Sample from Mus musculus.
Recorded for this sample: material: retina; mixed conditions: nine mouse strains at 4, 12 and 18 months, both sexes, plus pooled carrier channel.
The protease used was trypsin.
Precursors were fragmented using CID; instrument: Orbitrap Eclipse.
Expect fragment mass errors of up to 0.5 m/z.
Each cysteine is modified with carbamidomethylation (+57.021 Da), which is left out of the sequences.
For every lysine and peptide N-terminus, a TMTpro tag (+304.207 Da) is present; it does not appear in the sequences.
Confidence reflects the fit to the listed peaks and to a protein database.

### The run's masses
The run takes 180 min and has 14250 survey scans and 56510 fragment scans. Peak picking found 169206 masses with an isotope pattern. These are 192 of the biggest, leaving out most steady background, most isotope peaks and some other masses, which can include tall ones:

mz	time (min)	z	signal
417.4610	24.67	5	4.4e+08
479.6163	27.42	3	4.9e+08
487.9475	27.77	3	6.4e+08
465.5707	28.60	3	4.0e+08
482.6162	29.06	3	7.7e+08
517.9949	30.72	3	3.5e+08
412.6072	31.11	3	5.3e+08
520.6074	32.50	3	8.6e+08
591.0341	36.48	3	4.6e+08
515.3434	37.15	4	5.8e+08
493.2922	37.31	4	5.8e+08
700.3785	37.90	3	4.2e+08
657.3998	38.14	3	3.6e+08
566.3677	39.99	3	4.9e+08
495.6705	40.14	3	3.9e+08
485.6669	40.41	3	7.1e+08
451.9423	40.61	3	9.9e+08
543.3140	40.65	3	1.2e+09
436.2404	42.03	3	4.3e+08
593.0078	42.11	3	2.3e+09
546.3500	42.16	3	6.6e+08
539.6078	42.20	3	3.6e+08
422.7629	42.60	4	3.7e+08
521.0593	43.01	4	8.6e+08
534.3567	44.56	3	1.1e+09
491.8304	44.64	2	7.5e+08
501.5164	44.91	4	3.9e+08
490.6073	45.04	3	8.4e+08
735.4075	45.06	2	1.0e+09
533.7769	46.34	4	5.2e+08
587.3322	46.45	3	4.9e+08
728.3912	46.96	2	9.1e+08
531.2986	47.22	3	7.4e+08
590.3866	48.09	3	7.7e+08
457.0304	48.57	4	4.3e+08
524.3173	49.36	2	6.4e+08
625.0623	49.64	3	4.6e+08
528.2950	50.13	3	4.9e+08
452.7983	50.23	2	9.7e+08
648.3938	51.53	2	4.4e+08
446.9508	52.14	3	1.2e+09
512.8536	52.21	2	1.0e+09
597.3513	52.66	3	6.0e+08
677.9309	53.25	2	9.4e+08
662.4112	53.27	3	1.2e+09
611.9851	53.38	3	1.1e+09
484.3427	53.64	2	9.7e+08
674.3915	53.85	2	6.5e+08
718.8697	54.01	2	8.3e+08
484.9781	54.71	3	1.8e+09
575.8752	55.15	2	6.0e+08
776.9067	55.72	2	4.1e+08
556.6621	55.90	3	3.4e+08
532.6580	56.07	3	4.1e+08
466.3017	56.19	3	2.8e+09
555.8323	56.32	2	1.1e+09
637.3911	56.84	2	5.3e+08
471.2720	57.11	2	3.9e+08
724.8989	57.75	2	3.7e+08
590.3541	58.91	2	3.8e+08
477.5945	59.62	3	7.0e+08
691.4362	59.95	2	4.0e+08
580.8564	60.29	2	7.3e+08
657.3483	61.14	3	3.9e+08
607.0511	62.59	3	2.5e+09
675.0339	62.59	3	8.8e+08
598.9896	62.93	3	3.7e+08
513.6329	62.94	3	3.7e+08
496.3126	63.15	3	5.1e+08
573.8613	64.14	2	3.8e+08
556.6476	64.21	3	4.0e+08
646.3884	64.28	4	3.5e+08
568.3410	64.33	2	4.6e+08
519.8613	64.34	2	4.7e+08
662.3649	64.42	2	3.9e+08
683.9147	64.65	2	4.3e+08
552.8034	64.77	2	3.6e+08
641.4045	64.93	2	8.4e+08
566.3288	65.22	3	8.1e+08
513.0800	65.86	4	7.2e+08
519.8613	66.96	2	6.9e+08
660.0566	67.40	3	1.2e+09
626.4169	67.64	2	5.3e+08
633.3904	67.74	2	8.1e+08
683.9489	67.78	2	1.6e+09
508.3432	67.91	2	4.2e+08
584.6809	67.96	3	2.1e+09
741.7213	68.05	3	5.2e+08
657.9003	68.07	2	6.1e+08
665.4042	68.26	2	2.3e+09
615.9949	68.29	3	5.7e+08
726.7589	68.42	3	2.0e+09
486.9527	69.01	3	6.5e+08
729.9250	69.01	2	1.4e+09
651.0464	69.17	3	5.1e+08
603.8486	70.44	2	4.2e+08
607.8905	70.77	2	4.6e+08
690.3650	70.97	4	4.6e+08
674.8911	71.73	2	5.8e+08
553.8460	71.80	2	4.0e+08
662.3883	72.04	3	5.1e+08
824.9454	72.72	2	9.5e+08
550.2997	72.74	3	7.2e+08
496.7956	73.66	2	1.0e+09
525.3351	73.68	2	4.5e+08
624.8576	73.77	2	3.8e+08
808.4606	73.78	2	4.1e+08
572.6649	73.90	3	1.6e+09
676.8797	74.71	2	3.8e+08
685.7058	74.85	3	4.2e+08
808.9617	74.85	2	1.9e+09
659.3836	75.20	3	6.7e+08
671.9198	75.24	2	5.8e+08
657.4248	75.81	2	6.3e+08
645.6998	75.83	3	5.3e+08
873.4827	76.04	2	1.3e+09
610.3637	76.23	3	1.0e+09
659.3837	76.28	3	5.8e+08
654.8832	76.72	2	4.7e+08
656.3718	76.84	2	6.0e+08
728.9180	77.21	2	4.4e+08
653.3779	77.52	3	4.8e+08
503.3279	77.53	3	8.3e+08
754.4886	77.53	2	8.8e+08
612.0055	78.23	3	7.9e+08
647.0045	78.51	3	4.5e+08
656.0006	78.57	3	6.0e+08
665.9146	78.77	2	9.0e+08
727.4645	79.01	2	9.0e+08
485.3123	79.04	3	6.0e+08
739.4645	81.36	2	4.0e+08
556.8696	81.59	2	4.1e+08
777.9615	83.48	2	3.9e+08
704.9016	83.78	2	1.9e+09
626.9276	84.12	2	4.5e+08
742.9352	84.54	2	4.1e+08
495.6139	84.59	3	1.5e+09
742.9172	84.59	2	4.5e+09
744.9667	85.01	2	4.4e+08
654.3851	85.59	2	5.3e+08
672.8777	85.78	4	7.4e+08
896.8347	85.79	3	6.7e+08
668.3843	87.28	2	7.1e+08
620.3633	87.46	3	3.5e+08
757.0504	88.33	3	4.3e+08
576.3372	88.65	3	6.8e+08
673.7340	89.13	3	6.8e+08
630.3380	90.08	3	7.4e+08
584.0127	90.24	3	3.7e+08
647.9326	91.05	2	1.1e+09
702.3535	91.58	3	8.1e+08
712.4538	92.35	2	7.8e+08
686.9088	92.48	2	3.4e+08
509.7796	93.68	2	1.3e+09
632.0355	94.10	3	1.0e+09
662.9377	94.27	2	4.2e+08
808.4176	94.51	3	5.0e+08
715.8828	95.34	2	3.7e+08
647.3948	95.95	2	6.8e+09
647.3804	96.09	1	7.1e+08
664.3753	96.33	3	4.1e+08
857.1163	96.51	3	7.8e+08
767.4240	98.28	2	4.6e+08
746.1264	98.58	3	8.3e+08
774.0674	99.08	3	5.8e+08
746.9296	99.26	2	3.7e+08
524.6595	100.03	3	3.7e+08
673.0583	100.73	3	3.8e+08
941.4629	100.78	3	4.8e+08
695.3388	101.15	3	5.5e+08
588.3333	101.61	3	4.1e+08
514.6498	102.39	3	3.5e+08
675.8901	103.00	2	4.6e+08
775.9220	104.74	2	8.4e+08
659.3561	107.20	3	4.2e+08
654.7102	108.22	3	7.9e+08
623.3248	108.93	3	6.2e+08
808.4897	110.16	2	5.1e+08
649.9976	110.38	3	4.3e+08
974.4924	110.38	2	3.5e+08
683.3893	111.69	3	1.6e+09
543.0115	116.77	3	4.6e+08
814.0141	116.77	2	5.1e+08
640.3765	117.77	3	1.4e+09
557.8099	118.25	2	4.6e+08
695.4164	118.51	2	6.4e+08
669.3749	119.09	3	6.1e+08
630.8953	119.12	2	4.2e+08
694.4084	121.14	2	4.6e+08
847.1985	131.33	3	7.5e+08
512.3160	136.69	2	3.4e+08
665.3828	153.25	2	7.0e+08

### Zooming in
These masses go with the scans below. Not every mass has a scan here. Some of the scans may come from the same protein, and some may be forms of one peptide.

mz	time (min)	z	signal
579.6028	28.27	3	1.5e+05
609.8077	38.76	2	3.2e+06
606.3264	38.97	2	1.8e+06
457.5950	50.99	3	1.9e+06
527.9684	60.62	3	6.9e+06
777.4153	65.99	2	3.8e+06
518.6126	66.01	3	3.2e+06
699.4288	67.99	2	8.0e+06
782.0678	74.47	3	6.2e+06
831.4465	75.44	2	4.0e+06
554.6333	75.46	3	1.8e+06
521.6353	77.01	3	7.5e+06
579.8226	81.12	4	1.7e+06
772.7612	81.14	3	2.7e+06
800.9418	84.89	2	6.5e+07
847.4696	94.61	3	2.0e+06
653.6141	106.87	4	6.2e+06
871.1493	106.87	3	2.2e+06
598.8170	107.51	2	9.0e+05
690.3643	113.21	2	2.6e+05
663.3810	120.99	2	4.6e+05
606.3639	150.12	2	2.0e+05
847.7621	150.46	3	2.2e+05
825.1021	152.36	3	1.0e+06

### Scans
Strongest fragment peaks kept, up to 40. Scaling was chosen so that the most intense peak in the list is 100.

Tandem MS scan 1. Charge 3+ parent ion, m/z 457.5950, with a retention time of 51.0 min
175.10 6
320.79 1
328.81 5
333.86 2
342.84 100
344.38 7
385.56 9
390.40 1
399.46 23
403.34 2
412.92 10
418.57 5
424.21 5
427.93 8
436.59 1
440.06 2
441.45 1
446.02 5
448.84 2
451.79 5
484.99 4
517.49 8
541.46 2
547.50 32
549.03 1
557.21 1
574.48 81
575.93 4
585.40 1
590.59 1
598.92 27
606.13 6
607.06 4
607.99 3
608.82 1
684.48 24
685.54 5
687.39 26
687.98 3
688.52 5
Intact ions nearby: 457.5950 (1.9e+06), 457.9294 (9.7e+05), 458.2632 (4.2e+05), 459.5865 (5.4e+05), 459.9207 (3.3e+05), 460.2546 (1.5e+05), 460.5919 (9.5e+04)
Best candidate: IEHIGNLDR (confident, 99%)
Annotated peaks: 342.84 is b3^2, 344.38 is y6^2, 399.46 is b4^2, 412.92 is y7^2, 418.57 is b1, 427.93 is b5^2, 484.99 is b6^2, 517.49 is y4, 541.46 is b7^2, 547.50 is b2, 574.48 is y5, 598.92 is b8^2, 684.48 is b3, 685.54 is b3 13C, 687.39 is y6

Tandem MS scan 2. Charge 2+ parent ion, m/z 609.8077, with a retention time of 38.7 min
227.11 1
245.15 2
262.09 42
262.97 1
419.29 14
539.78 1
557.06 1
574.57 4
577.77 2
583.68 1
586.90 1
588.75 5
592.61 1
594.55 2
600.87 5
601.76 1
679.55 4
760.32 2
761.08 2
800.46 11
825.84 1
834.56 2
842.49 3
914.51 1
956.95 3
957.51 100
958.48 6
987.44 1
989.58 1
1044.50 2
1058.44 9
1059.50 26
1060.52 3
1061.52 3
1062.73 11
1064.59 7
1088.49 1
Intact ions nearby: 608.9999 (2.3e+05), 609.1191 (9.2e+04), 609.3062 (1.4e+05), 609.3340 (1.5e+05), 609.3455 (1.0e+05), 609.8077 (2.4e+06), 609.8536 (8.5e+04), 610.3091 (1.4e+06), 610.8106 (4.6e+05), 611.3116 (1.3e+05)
Best candidate: NPYYDSR (probable, 95%)
Annotated peaks: 245.15 is y2-NH3, 262.09 is y2, 419.29 is b1, 600.87 is parent-H2O^2, 679.55 is b3, 800.46 is y6, 842.49 is b4, 957.51 is b5, 958.48 is b5 13C, 1044.50 is b6

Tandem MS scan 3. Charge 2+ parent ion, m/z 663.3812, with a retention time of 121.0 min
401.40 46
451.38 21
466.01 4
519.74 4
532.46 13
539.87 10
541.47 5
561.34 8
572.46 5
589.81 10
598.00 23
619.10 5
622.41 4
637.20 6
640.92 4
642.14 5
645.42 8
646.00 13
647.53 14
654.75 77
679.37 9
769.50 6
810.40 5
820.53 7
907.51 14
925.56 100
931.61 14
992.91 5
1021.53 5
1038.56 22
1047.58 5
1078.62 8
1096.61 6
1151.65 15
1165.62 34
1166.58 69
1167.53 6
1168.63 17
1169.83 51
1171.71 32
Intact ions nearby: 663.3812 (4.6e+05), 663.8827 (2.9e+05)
Best candidate: NLFMDLLR (confident, 99%)
Annotated peaks: 401.40 is y3, 532.46 is b2, 647.53 is y5, 654.75 is parent-H2O^2, 679.37 is b3, 810.40 is b4, 907.51 is y7, 925.56 is b5, 1021.53 is b6-NH3, 1038.56 is b6, 1151.65 is b7

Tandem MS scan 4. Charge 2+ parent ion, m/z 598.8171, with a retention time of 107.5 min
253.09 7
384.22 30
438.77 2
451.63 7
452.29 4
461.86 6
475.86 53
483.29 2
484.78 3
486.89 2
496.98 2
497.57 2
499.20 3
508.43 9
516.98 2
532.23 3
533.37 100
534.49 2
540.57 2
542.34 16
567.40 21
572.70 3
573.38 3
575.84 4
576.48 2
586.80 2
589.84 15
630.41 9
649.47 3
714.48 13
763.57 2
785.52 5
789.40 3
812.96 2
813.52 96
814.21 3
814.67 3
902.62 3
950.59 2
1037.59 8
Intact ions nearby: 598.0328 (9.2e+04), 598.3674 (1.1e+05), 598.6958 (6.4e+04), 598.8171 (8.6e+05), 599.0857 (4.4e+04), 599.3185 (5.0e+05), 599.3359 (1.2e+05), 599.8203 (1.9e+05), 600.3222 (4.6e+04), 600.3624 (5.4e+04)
Best candidate: FDFVHDL (confident, 99%)
Annotated peaks: 384.22 is y3, 452.29 is b1, 475.86 is b5^2, 483.29 is y4, 533.37 is b6^2, 567.40 is b2, 589.84 is parent-H2O^2, 630.41 is y5, 714.48 is b3, 785.52 is a4, 813.52 is b4, 950.59 is b5, 1037.59 is a6

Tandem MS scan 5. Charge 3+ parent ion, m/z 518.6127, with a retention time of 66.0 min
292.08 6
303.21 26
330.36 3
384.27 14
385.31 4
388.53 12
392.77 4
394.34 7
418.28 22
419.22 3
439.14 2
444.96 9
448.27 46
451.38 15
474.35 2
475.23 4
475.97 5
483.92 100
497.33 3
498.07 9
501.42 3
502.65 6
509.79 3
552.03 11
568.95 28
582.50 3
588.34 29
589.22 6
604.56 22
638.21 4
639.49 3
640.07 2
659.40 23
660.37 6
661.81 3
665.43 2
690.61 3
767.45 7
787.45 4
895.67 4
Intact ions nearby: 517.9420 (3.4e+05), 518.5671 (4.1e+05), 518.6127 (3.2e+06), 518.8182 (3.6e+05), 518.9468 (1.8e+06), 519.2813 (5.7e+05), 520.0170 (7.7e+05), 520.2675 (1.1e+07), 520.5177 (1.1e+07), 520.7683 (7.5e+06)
Best candidate: LGEYQAAVDGAR (confident, 99%)
Annotated peaks: 303.21 is y3, 330.36 is y7^2, 384.27 is b4^2, 394.34 is y8^2, 418.28 is y4, 419.22 is y4 13C, 448.27 is b5^2, 475.97 is y9^2, 483.92 is b6^2, 568.95 is y11^2 or b8^2, 588.34 is y6, 589.22 is y6 13C, 659.40 is y7, 660.37 is y7 13C, 767.45 is b4, 787.45 is y8

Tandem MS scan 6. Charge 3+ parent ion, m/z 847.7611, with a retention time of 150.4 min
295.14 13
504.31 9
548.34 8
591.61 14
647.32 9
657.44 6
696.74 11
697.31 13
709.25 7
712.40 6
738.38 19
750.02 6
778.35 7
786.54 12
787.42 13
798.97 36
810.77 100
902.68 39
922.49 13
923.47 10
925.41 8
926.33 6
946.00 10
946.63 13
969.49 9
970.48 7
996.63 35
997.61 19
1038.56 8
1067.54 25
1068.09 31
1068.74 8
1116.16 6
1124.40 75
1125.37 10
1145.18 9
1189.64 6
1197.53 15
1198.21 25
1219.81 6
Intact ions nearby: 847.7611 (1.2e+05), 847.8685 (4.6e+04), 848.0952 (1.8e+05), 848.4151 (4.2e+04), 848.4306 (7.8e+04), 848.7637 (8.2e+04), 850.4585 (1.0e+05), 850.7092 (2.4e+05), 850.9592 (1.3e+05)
Best candidate: LDNYDAPDIANIAISNELFE (probable, 90%)
Annotated peaks: 295.14 is y2, 647.32 is b3, 697.31 is b10^2, 738.38 is y6, 810.77 is b12^2, 902.68 is b14^2, 922.49 is y8, 925.41 is b5, 926.33 is b5 13C, 946.00 is b15^2, 996.63 is b6, 997.61 is b6 13C, 1067.54 is b17^2, 1124.40 is b18^2, 1197.53 is b19^2

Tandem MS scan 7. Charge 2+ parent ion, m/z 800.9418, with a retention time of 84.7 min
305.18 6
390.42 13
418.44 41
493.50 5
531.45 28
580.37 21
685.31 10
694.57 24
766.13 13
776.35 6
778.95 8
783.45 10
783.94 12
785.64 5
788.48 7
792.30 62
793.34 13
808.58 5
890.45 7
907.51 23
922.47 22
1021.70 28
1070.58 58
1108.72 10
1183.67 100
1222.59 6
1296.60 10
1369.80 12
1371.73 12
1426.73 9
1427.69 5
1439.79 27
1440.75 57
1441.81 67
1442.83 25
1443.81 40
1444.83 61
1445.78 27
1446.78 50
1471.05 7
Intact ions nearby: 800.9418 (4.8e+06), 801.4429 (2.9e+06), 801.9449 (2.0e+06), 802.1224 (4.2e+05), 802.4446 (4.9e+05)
Best candidate: LLYNNVSNFGR (confident, 99%)
Annotated peaks: 390.42 is a1, 418.44 is b1, 493.50 is y4, 531.45 is b2, 580.37 is y5, 694.57 is b3, 776.35 is y7-NH3, 792.30 is parent-H2O^2, 808.58 is b4, 890.45 is y8-NH3, 907.51 is y8, 922.47 is b5, 1021.70 is b6, 1070.58 is y9, 1108.72 is b7, 1183.67 is y10, 1222.59 is b8, 1369.80 is b9, 1426.73 is b10, 1427.69 is b10 13C

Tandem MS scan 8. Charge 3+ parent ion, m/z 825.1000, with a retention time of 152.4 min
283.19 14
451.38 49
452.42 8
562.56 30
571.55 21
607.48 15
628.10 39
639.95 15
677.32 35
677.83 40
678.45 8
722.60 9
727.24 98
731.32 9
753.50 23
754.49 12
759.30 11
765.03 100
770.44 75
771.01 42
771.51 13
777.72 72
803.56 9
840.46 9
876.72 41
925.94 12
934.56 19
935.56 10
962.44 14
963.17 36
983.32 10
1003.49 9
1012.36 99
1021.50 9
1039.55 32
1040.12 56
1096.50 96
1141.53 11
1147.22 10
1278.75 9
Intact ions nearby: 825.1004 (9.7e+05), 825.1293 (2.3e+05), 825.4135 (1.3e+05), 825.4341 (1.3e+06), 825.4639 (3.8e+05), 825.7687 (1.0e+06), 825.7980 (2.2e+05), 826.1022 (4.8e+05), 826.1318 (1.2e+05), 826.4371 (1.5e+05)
Best candidate: YSPDCTIIVVSNPVDILTY (possible, 60%); something else (possible, 40%)
Annotated peaks: 283.19 is y2, 571.55 is b7^2, 677.83 is b9^2, 727.24 is b10^2, 770.44 is b11^2, 925.94 is b14^2, 934.56 is y8, 935.56 is y8 13C, 983.32 is b15^2, 1003.49 is y9-H2O or y18^2, 1021.50 is y9, 1039.55 is b16^2, 1096.50 is b17^2, 1141.53 is b7

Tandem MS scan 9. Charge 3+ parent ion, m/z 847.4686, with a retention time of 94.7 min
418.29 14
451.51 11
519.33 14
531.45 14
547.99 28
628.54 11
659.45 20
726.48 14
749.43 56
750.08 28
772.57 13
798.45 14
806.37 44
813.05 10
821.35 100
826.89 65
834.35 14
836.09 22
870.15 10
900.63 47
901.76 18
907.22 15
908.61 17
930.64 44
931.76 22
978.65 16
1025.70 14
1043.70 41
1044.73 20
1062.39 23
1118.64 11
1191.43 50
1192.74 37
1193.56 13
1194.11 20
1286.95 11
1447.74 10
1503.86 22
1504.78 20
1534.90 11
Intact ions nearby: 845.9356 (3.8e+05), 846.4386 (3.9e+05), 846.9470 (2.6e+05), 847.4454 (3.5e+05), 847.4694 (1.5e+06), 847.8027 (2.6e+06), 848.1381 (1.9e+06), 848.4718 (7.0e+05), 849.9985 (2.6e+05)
Best candidate: LIAGIQHGCQDIGAQSLSVLR (confident, 99%)
Annotated peaks: 418.29 is b1, 519.33 is b7^2, 531.45 is b2, 547.99 is b8^2 or y15^3, 659.45 is b4, 749.43 is b11^2, 772.57 is b5, 806.37 is b12^2, 821.35 is y15^2, 834.35 is b13^2, 870.15 is b14^2, 900.63 is b6, 901.76 is b6 13C, 930.64 is y9, 931.76 is y9 13C, 1043.70 is y10, 1044.73 is y10 13C, 1062.39 is y20^2, 1503.86 is y14, 1504.78 is y14 13C

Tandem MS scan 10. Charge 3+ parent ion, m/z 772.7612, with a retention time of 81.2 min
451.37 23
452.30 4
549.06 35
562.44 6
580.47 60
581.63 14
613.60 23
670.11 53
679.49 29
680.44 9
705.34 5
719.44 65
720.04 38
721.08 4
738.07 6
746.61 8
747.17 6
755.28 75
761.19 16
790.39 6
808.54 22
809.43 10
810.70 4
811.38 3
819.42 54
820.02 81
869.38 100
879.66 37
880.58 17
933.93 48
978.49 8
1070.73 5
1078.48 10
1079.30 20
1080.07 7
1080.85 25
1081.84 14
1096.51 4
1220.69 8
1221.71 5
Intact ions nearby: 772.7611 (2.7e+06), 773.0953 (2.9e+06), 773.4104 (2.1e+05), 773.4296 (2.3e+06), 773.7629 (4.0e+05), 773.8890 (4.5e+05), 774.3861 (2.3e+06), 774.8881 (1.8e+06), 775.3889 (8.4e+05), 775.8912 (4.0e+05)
Best candidate: RGQFSTDELVAEVEK (confident, 99%)
Annotated peaks: 451.37 is y1, 452.30 is y1 13C, 549.06 is b7^2, 562.44 is y2-H2O, 580.47 is y2, 581.63 is y2 13C, 613.60 is b8^2, 670.11 is b9^2, 679.49 is y3, 680.44 is y3 13C, 755.28 is b11^2, 808.54 is y4, 809.43 is y4 13C, 810.70 is b12-H2O^2, 819.42 is b12^2, 869.38 is b13^2, 879.66 is y5, 933.93 is b14^2, 1096.51 is b7, 1220.69 is y8, 1221.71 is y8 13C

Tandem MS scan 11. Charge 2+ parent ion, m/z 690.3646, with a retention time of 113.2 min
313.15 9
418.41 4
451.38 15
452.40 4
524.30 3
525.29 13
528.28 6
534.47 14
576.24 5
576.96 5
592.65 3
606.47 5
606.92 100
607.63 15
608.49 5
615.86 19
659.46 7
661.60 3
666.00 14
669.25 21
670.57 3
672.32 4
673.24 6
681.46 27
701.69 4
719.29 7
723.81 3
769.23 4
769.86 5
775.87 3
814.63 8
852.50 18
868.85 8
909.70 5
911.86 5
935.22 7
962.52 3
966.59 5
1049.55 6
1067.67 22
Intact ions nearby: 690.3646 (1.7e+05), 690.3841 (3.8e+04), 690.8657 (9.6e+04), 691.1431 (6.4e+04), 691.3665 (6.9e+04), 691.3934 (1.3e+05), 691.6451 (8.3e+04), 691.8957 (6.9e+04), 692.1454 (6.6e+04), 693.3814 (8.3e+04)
Best candidate: LSAIYGGTYM (confident, 99%)
Annotated peaks: 313.15 is y2, 418.41 is b1, 528.28 is y5, 661.60 is a4, 673.24 is y6-H2O, 681.46 is parent-H2O^2, 852.50 is b5, 909.70 is b6, 962.52 is y9, 966.59 is b7, 1049.55 is b8-H2O, 1067.67 is b8

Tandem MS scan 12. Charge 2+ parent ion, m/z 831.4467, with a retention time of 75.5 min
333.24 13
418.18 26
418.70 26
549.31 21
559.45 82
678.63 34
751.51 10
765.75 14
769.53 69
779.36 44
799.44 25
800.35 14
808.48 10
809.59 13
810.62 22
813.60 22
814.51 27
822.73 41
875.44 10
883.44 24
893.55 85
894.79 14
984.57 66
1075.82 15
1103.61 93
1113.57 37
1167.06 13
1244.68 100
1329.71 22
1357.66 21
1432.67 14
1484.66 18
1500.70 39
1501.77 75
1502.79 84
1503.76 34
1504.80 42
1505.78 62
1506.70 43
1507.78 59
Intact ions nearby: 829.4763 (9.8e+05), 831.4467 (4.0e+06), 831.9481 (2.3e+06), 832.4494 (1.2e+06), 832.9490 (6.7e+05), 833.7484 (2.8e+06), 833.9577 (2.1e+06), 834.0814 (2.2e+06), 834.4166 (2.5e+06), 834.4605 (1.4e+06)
Best candidate: LMETNPIPEASR (confident, 99%)
Annotated peaks: 333.24 is y3, 418.18 is b1, 549.31 is b2, 559.45 is y5, 678.63 is b3, 751.51 is a4 or y7-H2O, 769.53 is y7, 779.36 is b4, 822.73 is parent-H2O^2, 875.44 is b5-H2O, 883.44 is y8, 893.55 is b5, 984.57 is y9, 1103.61 is b7, 1113.57 is y10, 1244.68 is y11, 1329.71 is b9

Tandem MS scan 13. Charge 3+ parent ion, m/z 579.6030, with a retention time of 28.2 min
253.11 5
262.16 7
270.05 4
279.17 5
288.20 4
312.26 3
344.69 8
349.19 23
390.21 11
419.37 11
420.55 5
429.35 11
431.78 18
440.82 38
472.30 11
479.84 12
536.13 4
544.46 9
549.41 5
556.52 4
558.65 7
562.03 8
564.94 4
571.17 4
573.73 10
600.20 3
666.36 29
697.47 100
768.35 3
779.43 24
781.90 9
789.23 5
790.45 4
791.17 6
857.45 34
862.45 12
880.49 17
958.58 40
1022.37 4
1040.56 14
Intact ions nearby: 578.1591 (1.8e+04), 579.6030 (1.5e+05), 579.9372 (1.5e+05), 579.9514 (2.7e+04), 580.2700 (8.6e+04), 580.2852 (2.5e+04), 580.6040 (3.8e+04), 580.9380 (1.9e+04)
Best candidate: NSCITCPQCHR (confident, 99%)
Annotated peaks: 312.26 is y2, 349.19 is y5^2, 419.37 is b1, 429.35 is y6^2, 431.78 is b5-H2O^2, 440.82 is b5^2, 472.30 is y3, 479.84 is y7^2, 573.73 is parent-H2O^3, 600.20 is y4, 666.36 is b3, 697.47 is y5, 779.43 is b4, 781.90 is b10^2, 857.45 is y6, 862.45 is b5-H2O, 880.49 is b5, 958.58 is y7, 1040.56 is b6

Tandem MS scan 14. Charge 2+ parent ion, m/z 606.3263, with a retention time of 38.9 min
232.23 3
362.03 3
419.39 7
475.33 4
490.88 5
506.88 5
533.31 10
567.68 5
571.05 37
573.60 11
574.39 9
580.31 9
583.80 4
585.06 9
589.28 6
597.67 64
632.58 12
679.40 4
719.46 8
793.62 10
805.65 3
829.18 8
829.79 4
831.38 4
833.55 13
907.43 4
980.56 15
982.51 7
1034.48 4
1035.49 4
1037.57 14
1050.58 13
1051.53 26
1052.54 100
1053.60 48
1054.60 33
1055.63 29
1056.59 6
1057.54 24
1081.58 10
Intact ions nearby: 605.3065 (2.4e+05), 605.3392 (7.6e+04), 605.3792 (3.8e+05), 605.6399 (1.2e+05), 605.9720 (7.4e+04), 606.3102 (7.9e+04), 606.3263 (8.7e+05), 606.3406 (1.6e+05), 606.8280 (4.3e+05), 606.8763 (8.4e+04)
Relative to scan 7, the neutral mass is about 389.23 Da lighter. Recurring here: that scan's y5. Moved by the same mass: scan 7's b4 to 419.39 (b1 here), b5 to 533.31 (b2 here), b6 to 632.58 (b3 here), b7 to 719.46 (b4 here), b8 to 833.55 (b5 here).
Best candidate: NNVSNFGR (confident, 99%)
Annotated peaks: 232.23 is y2, 419.39 is b1, 475.33 is y4-H2O, 533.31 is b2, 580.31 is y5, 597.67 is parent-H2O^2, 632.58 is b3, 679.40 is y6, 719.46 is b4, 793.62 is y7, 833.55 is b5, 980.56 is b6, 1037.57 is b7

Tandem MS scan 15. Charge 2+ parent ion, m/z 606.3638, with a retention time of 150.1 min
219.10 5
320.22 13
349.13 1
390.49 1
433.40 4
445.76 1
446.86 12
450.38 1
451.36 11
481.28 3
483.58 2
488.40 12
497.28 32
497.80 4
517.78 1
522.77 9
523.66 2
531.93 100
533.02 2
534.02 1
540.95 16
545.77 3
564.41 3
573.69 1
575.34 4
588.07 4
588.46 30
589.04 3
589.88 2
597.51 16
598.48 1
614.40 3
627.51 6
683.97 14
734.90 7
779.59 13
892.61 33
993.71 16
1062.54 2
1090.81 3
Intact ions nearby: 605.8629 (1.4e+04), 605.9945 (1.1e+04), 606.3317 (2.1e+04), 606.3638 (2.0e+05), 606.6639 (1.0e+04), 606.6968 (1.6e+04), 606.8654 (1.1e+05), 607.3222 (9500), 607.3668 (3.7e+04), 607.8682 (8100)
Best candidate: LDFVLTSL (confident, 99%)
Annotated peaks: 219.10 is y2, 320.22 is y3, 433.40 is y4, 597.51 is parent-H2O^2, 779.59 is b4, 892.61 is b5, 993.71 is b6, 1062.54 is b7-H2O

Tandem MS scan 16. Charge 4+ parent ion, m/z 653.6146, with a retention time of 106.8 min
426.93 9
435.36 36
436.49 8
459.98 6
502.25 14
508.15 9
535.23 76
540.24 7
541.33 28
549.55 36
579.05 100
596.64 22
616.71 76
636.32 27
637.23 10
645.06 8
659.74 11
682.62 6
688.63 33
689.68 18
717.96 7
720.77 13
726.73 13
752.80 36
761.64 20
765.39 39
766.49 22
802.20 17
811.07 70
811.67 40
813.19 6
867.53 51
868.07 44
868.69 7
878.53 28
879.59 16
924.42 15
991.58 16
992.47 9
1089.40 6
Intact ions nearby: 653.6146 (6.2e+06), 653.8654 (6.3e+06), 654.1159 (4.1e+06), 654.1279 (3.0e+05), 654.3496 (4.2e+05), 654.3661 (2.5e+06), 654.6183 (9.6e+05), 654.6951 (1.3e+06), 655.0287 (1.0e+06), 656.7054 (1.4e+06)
Best candidate: KDPELWGSVLLESNPYR (confident, 99%)
Annotated peaks: 426.93 is b2^2, 435.36 is y3, 436.49 is y3 13C, 540.24 is b4^2, 596.64 is b5^2, 636.32 is y5, 637.23 is y5 13C, 717.96 is b7^2, 761.64 is b8^2, 765.39 is y6, 766.49 is y6 13C, 802.20 is b9-H2O^2, 811.07 is b9^2, 867.53 is b10^2, 878.53 is y7, 879.59 is y7 13C, 924.42 is b11^2, 991.58 is y8, 992.47 is y8 13C, 1089.40 is b14^2

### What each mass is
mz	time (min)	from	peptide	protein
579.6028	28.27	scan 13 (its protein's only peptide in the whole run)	NSCITCPQCHR	Trim9 (rests on one peptide)
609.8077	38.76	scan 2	NPYYDSR	Cltc
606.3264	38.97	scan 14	NNVSNFGR	Cltc
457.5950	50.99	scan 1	IEHIGNLDR	Cltc
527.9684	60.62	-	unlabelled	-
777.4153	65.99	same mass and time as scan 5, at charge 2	LGEYQAAVDGAR	Cltc
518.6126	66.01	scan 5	LGEYQAAVDGAR	Cltc
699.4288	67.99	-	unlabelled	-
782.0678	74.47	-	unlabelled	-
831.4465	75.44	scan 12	LMETNPIPEASR	Kcnb1
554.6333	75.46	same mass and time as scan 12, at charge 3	LMETNPIPEASR	Kcnb1
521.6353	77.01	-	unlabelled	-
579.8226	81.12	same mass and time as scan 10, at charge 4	RGQFSTDELVAEVEK	Cltc
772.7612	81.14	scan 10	RGQFSTDELVAEVEK	Cltc
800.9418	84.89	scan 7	LLYNNVSNFGR	Cltc
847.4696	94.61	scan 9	LIAGIQHGCQDIGAQSLSVLR	Impdh1
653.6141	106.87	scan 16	KDPELWGSVLLESNPYR	Cltc
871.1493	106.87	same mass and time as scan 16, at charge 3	KDPELWGSVLLESNPYR	Cltc
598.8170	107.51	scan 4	FDFVHDL	Cltc
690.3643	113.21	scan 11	LSAIYGGTYM	Gdi1 (or a close relative)
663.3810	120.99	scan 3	NLFMDLLR	Nup205
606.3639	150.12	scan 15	LDFVLTSL	Rmdn3
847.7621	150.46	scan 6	LDNYDAPDIANIAISNELFE	Cltc
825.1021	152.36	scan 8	YSPDCTIIVVSNPVDILTY (uncertain)	Ldhb, if the peptide is right

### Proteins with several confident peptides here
- Scans 1, 2, 4, 5, 6, 7, 10, 14 and 16: 9 peptides of Clathrin heavy chain 1 (Cltc, Q68FD5). These scans cover residues 781-787, 837-851, 897-903, 951-967, 1047-1066, 1086-1094, 1216-1226 and 1234-1245 of its 1675 residues.